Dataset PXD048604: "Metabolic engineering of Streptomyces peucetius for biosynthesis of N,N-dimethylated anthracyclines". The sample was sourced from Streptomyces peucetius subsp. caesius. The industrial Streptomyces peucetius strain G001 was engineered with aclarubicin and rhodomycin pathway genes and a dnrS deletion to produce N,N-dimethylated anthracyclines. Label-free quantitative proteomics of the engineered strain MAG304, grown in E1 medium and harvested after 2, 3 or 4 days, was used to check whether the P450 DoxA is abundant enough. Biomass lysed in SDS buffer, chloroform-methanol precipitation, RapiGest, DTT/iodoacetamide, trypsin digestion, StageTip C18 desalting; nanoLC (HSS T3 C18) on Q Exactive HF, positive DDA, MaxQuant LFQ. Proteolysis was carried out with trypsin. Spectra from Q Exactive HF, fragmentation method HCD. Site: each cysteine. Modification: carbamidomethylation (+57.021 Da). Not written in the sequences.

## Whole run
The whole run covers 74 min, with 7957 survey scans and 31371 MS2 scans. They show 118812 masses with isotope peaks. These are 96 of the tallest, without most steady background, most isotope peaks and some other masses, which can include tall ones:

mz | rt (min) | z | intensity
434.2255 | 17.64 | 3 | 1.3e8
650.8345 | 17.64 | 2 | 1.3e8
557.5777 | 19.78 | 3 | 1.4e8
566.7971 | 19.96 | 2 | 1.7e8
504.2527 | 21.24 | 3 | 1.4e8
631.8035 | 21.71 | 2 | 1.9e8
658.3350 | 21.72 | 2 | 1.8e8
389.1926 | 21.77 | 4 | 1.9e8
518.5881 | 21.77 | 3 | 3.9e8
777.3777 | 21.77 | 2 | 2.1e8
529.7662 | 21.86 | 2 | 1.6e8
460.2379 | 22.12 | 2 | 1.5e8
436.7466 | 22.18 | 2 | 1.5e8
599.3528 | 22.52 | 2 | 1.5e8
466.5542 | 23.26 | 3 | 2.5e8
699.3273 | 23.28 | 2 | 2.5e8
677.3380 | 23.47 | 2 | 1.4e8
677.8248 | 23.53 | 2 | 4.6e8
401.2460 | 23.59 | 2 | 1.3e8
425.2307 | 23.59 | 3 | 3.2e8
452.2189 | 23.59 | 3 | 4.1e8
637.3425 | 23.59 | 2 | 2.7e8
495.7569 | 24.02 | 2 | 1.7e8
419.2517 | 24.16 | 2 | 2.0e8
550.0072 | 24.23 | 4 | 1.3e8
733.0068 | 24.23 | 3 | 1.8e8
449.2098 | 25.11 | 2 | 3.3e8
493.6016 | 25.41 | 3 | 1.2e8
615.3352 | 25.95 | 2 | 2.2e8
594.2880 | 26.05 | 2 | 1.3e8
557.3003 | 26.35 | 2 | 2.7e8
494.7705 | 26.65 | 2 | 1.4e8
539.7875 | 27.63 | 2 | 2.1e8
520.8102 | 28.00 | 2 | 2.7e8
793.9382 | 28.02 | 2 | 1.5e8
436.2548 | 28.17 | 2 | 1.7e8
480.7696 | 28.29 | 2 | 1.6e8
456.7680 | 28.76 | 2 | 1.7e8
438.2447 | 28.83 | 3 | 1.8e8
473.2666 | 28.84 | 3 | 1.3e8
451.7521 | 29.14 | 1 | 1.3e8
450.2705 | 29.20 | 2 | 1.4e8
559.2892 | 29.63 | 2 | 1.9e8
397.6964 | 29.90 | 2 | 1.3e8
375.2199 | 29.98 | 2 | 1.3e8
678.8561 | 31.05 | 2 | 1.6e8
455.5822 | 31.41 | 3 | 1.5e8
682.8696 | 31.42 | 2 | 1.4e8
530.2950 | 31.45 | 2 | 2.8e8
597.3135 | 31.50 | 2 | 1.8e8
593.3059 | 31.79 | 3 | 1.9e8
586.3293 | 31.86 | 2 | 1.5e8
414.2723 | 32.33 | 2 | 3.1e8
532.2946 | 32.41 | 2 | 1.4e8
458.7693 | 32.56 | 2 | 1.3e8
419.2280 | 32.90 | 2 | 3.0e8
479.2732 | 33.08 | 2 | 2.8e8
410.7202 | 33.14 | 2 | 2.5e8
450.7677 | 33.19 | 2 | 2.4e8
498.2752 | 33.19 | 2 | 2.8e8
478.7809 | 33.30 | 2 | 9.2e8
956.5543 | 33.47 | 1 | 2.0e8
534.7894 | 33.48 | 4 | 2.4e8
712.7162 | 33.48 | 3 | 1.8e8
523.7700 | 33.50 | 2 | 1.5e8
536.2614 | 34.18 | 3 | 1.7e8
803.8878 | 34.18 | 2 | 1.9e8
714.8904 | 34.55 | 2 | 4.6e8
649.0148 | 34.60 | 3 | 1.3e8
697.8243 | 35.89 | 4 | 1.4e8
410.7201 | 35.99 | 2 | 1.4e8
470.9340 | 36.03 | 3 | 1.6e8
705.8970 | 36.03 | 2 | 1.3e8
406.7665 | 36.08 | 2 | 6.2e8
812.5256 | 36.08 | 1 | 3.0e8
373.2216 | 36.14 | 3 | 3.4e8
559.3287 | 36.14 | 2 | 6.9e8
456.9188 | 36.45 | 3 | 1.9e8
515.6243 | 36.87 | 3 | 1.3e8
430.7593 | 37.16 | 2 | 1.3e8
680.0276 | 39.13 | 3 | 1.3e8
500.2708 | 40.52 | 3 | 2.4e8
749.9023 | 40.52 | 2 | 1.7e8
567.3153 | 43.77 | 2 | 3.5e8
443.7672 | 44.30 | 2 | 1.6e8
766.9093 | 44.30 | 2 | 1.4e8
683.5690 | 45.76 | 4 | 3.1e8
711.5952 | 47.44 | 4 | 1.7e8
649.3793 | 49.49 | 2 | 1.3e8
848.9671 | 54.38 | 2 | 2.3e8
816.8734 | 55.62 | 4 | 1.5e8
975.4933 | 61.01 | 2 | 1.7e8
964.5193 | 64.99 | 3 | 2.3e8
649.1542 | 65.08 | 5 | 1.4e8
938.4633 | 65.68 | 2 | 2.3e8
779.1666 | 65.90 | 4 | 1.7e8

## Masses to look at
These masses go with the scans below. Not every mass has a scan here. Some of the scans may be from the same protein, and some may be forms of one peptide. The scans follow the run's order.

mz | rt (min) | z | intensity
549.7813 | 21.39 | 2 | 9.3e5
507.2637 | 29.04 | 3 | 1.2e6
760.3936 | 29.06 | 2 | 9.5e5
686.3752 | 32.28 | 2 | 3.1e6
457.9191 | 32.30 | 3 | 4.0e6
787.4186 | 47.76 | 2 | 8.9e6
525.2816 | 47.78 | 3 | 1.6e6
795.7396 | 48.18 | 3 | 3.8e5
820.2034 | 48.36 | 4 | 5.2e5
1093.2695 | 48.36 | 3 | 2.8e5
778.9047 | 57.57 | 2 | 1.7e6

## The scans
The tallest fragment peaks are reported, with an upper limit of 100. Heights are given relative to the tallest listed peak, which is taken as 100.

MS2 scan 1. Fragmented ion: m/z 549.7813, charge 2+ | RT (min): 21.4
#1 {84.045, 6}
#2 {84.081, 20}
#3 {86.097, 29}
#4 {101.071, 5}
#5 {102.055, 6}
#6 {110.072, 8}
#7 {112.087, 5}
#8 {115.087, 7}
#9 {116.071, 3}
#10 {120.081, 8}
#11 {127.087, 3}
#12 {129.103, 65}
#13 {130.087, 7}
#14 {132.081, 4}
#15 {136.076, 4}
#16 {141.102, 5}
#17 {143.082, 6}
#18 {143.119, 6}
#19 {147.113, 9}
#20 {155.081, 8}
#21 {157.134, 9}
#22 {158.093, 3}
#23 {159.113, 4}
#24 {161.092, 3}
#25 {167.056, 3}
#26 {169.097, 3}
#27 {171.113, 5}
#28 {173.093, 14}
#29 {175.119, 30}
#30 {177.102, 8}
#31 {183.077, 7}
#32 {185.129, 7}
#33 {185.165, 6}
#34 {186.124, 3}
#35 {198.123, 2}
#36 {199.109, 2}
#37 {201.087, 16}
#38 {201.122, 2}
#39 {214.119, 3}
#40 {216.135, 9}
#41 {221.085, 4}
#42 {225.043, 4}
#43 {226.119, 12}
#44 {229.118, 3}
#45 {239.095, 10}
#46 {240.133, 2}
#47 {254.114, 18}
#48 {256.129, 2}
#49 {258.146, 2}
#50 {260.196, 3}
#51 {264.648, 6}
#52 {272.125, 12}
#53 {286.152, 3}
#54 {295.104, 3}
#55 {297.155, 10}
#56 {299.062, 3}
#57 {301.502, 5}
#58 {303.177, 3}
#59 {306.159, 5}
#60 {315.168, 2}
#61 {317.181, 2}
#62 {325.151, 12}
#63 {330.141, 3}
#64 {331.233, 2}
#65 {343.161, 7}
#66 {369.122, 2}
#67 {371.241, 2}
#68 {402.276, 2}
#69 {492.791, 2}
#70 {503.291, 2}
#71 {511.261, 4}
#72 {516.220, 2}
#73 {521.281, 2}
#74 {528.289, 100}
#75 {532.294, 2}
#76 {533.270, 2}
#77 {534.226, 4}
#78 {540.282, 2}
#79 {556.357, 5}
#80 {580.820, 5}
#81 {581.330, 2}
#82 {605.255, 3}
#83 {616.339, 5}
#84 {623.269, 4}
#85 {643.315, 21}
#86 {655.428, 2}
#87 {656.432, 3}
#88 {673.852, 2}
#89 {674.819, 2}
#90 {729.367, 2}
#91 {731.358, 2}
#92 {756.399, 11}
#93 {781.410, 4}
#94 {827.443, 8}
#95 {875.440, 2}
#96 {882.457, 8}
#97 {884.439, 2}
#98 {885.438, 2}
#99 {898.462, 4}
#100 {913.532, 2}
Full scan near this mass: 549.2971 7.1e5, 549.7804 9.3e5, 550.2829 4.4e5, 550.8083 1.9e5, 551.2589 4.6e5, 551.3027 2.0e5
Proposed peptide: EAAAIDPQQR
Chance of being right: 99%
Peak annotations: {"imm. E-H2O": 84.045, "imm. L/I": 86.097, "imm. Q": 101.071, "a1": 102.055, "imm. R-NH3": 112.087, "int(AA-CO)": 115.087, "int(AA)": 143.082, "int(AI-CO)": 157.134, "y1-NH3": 158.093, "a2": 173.093, "y1": 175.119, "b2-H2O": 183.077, "int(AI)": 185.129, "int(PQ-CO)": 198.123, "b2": 201.087, "int(ID-CO)": 201.122, "int(AAA)": 214.119, "int(PQ)": 226.119, "int(ID)": 229.118, "b3-H2O": 254.114, "b3": 272.125, "y2-NH3": 286.152, "y2": 303.177, "a4": 315.168, "b4-H2O": 325.151, "b4": 343.161, "y4-NH3": 511.261, "y4": 528.289, "y5": 643.315, "y6": 756.399, "y7": 827.443}

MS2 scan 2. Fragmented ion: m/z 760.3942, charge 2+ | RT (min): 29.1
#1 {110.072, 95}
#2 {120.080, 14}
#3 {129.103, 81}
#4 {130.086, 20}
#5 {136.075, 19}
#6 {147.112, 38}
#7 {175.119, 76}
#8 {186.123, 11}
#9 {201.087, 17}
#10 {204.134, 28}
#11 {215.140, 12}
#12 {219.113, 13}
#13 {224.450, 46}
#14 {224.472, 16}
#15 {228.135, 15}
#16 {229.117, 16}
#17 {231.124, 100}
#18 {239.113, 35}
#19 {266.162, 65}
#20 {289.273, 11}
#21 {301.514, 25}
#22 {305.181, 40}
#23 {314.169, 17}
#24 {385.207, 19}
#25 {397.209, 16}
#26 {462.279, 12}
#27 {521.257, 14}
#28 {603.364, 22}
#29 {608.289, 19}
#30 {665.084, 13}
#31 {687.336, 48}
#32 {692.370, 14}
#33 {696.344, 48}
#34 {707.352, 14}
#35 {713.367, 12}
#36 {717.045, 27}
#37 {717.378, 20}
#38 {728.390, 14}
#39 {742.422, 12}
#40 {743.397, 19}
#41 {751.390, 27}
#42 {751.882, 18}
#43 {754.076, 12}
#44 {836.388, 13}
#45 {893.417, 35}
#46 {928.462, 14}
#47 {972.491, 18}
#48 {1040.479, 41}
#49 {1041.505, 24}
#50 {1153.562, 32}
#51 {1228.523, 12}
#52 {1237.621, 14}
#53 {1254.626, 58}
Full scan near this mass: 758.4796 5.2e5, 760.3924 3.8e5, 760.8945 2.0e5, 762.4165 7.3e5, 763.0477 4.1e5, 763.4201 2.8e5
Proposed peptide: KHTIFGEVSSETGK
Chance of being right: 99%
Peak annotations: {"imm. H": 110.072, "imm. F": 120.080, "y1-H2O": 129.103, "y1-NH3": 130.086, "y1": 147.112, "y2-H2O": 186.123, "y2": 204.134, "int(TI)": 215.140, "int(EV)": 229.117, "int(HT)": 239.113, "b2": 266.162, "y3": 305.181, "b4-H2O": 462.279, "y5": 521.257, "y6": 608.289, "b13²⁺": 687.336, "y13²⁺": 696.344, "y7": 707.352, "precursor-H2O²⁺": 751.390, "precursor-NH3²⁺": 751.882, "y8": 836.388, "y9": 893.417, "y10": 1040.479, "y11": 1153.562, "y12": 1254.626}

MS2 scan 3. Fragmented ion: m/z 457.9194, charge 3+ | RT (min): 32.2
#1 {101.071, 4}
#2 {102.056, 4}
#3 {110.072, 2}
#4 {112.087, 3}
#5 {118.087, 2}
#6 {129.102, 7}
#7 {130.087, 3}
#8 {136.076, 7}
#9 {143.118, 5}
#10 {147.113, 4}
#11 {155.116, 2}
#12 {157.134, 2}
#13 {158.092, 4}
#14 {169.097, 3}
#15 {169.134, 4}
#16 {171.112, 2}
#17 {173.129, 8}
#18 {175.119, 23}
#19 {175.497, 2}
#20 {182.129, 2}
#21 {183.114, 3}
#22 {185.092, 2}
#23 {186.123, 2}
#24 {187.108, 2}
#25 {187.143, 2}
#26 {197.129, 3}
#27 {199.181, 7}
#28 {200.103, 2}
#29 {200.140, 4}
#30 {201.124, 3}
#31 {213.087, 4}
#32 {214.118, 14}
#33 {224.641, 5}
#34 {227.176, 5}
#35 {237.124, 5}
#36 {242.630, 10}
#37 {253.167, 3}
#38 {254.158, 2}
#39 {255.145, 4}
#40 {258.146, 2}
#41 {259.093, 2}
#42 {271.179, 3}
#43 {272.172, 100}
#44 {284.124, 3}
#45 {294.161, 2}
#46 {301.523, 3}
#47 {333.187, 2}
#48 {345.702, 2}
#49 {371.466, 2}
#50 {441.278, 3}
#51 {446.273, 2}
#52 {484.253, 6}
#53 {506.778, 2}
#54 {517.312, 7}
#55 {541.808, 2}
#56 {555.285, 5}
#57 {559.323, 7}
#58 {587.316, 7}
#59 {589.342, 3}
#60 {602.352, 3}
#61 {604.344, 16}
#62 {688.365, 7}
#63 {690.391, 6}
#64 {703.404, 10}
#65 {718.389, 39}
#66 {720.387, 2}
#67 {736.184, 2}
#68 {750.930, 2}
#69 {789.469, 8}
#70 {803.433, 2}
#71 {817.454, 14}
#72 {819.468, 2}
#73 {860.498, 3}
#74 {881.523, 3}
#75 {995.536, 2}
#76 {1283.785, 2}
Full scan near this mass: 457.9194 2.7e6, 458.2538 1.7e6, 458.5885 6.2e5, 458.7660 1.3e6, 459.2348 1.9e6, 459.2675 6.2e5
Proposed peptide: LRVYGEVAPDPR
Chance of being right: 99%
Peak annotations: {"imm. E": 102.056, "imm. R-NH3": 112.087, "imm. Y": 136.076, "int(VA-CO)": 143.118, "y1-NH3": 158.092, "int(AP)": 169.097, "int(VA)": 171.112, "y1": 175.119, "int(PD-CO)": 185.092, "int(PD)": 213.087, "y4²⁺": 242.630, "b2-NH3": 253.167, "y2-NH3": 255.145, "y2": 272.172, "int(APD)": 284.124, "y4": 484.253, "y5": 555.285, "b5": 589.342, "a6": 690.391, "b6": 718.389, "b7": 817.454}

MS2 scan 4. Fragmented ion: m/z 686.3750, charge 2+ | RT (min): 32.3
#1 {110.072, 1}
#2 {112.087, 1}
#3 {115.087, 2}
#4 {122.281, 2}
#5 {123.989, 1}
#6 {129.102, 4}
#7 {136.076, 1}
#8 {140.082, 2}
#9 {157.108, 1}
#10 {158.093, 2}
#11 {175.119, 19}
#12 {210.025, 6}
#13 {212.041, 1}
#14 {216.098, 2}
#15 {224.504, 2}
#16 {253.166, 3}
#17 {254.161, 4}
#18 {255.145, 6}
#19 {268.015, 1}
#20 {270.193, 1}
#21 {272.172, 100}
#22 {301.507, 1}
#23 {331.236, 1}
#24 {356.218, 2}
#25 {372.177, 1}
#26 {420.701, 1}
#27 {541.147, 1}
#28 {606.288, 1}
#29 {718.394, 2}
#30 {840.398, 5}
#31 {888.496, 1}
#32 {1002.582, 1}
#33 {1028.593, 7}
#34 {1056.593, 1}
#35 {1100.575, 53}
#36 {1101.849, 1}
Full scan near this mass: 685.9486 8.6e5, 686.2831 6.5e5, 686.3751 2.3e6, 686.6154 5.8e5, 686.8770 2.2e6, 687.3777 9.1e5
Same neutral mass as scan 3, in a different charge state and at about the same time. The peaks in common include scan 3's b6, y1 and y2.
Proposed peptide: LRVYGEVAPDPR
Chance of being right: 90%
Peak annotations: {"imm. R-NH3": 112.087, "imm. Y": 136.076, "y1-H2O": 157.108, "y1-NH3": 158.093, "y1": 175.119, "b2-NH3": 253.166, "y2-H2O": 254.161, "y2-NH3": 255.145, "b2": 270.193, "y2": 272.172, "b6": 718.394, "b8": 888.496, "b10": 1100.575}

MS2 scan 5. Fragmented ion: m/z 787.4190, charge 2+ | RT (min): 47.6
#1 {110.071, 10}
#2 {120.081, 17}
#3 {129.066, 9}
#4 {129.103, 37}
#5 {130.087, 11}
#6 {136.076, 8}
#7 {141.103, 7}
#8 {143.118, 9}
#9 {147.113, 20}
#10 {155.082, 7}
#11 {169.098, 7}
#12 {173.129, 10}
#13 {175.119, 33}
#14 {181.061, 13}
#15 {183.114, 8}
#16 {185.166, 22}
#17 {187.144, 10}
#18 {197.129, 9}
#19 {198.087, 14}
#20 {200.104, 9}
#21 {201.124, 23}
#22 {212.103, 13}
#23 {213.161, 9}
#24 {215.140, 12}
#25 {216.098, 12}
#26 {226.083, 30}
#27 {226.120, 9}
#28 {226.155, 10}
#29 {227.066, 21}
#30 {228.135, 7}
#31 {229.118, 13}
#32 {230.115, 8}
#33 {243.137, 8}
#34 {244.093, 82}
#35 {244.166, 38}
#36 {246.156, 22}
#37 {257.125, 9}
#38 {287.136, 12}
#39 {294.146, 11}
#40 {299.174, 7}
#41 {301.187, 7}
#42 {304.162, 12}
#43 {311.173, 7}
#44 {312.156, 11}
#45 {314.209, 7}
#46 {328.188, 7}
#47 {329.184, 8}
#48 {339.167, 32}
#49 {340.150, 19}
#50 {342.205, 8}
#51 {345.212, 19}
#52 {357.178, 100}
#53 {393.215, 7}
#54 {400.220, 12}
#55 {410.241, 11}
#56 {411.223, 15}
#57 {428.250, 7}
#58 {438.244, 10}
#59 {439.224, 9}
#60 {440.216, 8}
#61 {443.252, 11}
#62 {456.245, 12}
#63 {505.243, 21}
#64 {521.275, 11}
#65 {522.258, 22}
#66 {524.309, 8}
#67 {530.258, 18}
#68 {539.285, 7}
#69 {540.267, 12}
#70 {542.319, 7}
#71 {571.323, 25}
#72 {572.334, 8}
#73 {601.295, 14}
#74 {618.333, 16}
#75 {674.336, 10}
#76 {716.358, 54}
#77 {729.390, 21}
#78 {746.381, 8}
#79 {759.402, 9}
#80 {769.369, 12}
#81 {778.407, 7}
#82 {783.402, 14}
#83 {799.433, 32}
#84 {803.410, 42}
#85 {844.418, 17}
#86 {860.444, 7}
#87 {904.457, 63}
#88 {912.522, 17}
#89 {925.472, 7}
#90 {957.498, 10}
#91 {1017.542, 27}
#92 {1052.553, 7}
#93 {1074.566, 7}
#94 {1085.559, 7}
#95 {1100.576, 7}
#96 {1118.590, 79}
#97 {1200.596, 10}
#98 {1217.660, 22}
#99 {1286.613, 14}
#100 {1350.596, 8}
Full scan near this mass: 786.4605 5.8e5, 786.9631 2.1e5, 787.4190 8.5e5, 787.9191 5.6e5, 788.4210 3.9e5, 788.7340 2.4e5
Proposed peptide: QDLVTLTGQLCTPK
Chance of being right: 99%
Peak annotations: {"y1-H2O": 129.103, "y1-NH3": 130.087, "y1": 147.113, "int(VT-CO)": 173.129, "int(VT-H2O)": 183.114, "int(LV-CO)": 185.166, "int(TL-CO)": 187.144, "int(TL-H2O)": 197.129, "int(VT)": 201.124, "int(LV)": 213.161, "int(TL)": 215.140, "a2": 216.098, "b2-H2O": 226.083, "y2-H2O": 226.155, "b2-NH3": 227.066, "int(DL)": 229.118, "b2": 244.093, "y2": 244.166, "int(TGQ)": 287.136, "int(GQL)": 299.174, "int(LVT)": 314.209, "y3-NH3": 328.188, "a3": 329.184, "b3-H2O": 339.167, "b3-NH3": 340.150, "y3": 345.212, "b3": 357.178, "int(LTGQ)": 400.220, "a4": 428.250, "b4-NH3": 439.224, "b4": 456.245, "y4": 505.243, "b5-H2O": 539.285, "b5-NH3": 540.267, "y5": 618.333, "y6": 746.381, "precursor-H2O²⁺": 778.407, "y7": 803.410, "y8": 904.457, "y9": 1017.542, "y10-H2O": 1100.576, "y10": 1118.590, "y11": 1217.660}

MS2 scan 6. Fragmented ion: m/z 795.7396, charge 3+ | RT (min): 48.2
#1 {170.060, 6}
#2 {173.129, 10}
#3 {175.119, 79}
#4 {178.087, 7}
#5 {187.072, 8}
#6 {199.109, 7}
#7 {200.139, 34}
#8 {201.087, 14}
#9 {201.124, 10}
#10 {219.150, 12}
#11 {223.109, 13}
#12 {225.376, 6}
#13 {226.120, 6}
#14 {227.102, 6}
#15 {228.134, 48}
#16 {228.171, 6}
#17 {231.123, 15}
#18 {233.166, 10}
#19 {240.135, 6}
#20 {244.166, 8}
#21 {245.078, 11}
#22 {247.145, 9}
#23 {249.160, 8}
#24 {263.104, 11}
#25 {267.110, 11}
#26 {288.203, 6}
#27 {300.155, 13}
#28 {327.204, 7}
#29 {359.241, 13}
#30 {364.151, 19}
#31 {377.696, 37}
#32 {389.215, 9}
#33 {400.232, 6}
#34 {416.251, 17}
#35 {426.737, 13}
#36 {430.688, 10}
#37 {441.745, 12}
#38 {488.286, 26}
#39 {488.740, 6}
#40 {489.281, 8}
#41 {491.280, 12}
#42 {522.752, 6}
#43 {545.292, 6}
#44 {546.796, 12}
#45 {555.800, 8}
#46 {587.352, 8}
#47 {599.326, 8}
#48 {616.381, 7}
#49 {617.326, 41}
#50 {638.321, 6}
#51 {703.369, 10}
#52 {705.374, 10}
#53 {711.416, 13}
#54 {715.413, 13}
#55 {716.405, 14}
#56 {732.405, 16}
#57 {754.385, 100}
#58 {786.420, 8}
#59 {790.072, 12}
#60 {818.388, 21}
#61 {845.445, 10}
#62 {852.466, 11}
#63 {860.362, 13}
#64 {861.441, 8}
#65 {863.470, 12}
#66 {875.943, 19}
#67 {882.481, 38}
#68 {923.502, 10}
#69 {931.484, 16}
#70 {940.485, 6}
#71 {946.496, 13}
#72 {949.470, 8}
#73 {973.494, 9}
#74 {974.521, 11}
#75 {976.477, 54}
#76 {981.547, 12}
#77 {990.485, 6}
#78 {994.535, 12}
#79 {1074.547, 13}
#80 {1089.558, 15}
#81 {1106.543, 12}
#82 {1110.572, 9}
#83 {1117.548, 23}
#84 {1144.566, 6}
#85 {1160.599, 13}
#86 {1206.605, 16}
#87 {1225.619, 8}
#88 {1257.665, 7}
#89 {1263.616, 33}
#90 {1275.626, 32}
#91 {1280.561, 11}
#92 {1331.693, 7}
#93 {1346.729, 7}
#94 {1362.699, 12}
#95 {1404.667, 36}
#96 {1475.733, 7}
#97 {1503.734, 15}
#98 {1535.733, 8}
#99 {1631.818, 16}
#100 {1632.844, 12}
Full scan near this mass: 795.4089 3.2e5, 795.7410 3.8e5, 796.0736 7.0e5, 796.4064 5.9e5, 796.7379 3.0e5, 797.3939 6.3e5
Proposed peptide: VFLRTDEDLADEVKHEVVDR
Chance of being right: 99%
Peak annotations: {"y1": 175.119, "int(AD)": 187.072, "a2": 219.150, "int(VK)": 228.171, "int(DE)": 245.078, "b2": 247.145, "int(HE)": 267.110, "int(DLA)": 300.155, "y6²⁺": 377.696, "y3": 389.215, "y7²⁺": 441.745, "y4": 488.286, "b8²⁺": 488.740, "y8²⁺": 491.280, "y9-H2O²⁺": 546.796, "y9²⁺": 555.800, "y5": 617.326, "b11²⁺": 638.321, "y12²⁺": 705.374, "b6": 732.405, "y6": 754.385, "precursor-NH3³⁺": 790.072, "b7": 861.441, "b15-H2O²⁺": 875.943, "y7": 882.481, "b16²⁺": 949.470, "b8": 976.477, "y8": 981.547, "b17-NH3²⁺": 990.485, "b9": 1089.558, "b10": 1160.599, "y10": 1225.619, "b11": 1275.626, "b12": 1404.667, "a13": 1475.733, "b13": 1503.734, "b14": 1631.818}

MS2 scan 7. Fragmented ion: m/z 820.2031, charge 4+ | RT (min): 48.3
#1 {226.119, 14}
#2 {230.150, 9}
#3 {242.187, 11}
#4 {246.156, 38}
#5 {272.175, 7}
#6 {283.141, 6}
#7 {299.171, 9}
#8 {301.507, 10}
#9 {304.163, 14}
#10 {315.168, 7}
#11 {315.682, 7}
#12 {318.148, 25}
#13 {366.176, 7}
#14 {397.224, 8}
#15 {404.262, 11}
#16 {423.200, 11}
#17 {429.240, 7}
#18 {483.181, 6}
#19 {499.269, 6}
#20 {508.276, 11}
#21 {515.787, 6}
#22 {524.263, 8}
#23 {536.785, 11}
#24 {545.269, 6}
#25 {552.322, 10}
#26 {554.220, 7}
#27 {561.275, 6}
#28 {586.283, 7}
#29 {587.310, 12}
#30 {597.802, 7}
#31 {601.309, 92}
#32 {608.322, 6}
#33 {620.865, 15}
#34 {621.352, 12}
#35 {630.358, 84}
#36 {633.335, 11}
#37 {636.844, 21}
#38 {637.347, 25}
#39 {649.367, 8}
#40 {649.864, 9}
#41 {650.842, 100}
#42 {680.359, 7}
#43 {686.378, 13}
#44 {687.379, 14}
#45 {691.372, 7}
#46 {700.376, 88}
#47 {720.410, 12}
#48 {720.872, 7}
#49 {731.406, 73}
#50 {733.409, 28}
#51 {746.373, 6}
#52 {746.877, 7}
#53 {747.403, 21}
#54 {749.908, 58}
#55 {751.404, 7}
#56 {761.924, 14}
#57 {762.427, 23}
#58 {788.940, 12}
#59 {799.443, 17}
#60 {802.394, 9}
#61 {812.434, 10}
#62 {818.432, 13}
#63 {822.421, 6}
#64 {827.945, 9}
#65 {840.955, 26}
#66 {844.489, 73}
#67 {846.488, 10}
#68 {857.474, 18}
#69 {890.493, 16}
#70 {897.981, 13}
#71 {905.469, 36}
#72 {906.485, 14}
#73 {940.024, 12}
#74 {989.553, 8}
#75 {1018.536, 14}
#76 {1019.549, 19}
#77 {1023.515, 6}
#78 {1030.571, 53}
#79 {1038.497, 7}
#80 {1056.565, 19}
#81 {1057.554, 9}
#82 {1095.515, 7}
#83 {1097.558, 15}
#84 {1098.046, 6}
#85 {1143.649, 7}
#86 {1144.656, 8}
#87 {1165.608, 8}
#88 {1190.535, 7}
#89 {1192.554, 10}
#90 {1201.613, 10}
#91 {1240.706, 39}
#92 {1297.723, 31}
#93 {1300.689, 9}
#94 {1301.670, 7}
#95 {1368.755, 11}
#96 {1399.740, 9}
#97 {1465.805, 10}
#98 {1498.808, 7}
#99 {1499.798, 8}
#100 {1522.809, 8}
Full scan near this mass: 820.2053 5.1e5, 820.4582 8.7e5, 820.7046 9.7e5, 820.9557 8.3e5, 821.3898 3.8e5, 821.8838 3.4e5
Proposed peptide: IANPRPAHGTGEVVVVGTGPAGPLWLTPETKR
Chance of being right: 99%
Peak annotations: {"int(GPA)": 226.119, "int(TK)": 230.150, "int(ANP)": 283.141, "b3": 299.171, "int(VGTG)": 315.168, "y5²⁺": 315.682, "int(PLW)": 397.224, "y3": 404.262, "b8²⁺": 429.240, "b10-H2O²⁺": 499.269, "b10²⁺": 508.276, "y8²⁺": 515.787, "b11²⁺": 536.785, "b5": 552.322, "b12²⁺": 601.309, "y10²⁺": 620.865, "y5": 630.358, "b20³⁺": 637.347, "b6": 649.367, "b13²⁺": 650.842, "b14-H2O²⁺": 691.372, "b14²⁺": 700.376, "b7": 720.410, "y6": 731.406, "y13²⁺": 733.409, "b15²⁺": 749.908, "y14²⁺": 761.924, "y14²⁺+i": 762.427, "b16²⁺": 799.443, "y15²⁺": 812.434, "b17²⁺": 827.945, "y16²⁺": 840.955, "y7": 844.489, "b8": 857.474, "y17²⁺": 890.493, "b19-H2O²⁺": 897.981, "y18²⁺": 940.024, "y19²⁺": 989.553, "b22²⁺": 1019.549, "y8": 1030.571, "y9": 1143.649, "y9+i": 1144.656, "b12": 1201.613, "y10": 1240.706, "y11": 1297.723, "b13": 1300.689, "y12": 1368.755, "b14": 1399.740, "y13": 1465.805, "b15": 1498.808}

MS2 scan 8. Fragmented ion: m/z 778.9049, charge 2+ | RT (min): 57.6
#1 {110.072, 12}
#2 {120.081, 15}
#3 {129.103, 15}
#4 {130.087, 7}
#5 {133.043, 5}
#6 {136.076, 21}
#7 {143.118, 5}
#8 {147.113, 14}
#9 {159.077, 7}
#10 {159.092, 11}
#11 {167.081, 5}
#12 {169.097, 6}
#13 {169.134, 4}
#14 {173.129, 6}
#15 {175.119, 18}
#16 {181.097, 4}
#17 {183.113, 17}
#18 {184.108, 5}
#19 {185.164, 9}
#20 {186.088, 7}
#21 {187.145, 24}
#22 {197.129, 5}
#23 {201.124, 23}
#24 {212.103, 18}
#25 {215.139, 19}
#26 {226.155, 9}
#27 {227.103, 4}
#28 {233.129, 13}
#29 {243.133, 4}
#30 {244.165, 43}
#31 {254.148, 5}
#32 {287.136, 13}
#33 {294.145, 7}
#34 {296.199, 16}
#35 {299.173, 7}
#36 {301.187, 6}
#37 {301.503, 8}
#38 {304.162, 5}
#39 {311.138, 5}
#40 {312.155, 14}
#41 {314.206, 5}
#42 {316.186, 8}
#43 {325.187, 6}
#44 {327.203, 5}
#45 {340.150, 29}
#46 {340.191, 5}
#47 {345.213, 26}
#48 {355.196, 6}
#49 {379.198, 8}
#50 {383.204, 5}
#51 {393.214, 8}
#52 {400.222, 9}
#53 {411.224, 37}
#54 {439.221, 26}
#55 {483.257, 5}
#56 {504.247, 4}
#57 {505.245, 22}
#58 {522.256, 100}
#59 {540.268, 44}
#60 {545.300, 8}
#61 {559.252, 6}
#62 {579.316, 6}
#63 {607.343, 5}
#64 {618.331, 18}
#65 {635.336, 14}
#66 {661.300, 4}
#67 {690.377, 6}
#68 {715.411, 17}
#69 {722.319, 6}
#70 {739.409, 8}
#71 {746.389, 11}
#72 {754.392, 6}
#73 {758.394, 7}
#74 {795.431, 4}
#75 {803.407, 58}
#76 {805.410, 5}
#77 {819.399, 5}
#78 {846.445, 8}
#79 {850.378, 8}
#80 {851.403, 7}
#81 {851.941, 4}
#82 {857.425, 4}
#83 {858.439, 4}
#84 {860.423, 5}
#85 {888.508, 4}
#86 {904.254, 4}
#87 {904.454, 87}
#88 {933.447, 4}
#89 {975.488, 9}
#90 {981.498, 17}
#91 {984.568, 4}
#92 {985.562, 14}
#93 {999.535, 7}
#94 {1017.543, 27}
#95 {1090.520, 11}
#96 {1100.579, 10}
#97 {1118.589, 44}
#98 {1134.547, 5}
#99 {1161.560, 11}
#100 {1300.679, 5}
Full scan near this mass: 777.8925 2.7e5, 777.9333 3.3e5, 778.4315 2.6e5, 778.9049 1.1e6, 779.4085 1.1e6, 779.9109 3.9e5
Relative to scan 5, this peptide measures about 17.03 Da lighter. Shared peaks include scan 5's y3, y4, y5, y6, y7, y8, y9 and y10. Shifted by that mass: scan 5's b3 to 340.150, b4 to 439.221.
Proposed peptide: [Gln->pyro-Glu]-QDLVTLTGQLCTPK
Chance of being right: 99%
Peak annotations: {"y1-H2O": 129.103, "y1-NH3": 130.087, "imm. C(cam)": 133.043, "y1": 147.113, "int(TG)": 159.077, "int(VT-CO)": 173.129, "int(VT-H2O)": 183.113, "int(GQ)": 186.088, "int(TL-CO)": 187.145, "int(TL-H2O)": 197.129, "int(VT)": 201.124, "int(TL)": 215.139, "y2-H2O": 226.155, "y2": 244.165, "int(TGQ)": 287.136, "int(LVT-H2O)": 296.199, "int(GQL)": 299.173, "a3": 312.155, "int(LVT)": 314.206, "int(TLT)": 316.186, "y3-H2O": 327.203, "b3": 340.150, "y3": 345.213, "int(LTGQ)": 400.222, "a4": 411.224, "b4": 439.221, "y4": 505.245, "b5-H2O": 522.256, "b5": 540.268, "y5": 618.331, "b6-H2O": 635.336, "y6": 746.389, "b7": 754.392, "y7": 803.407, "y8": 904.454, "y9-H2O": 999.535, "y9": 1017.543, "y10-H2O": 1100.579, "y10": 1118.589}

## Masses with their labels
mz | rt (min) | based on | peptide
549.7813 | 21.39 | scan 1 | EAAAIDPQQR
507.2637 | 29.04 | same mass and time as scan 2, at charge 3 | KHTIFGEVSSETGK
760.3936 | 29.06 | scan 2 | KHTIFGEVSSETGK
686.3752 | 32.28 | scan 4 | LRVYGEVAPDPR
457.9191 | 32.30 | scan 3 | LRVYGEVAPDPR
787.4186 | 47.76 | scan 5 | QDLVTLTGQLCTPK
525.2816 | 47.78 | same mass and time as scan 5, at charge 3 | QDLVTLTGQLCTPK
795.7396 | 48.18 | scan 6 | VFLRTDEDLADEVKHEVVDR
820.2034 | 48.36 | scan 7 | IANPRPAHGTGEVVVVGTGPAGPLWLTPETKR
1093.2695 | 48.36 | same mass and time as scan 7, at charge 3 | IANPRPAHGTGEVVVVGTGPAGPLWLTPETKR
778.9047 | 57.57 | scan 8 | [Gln->pyro-Glu]-QDLVTLTGQLCTPK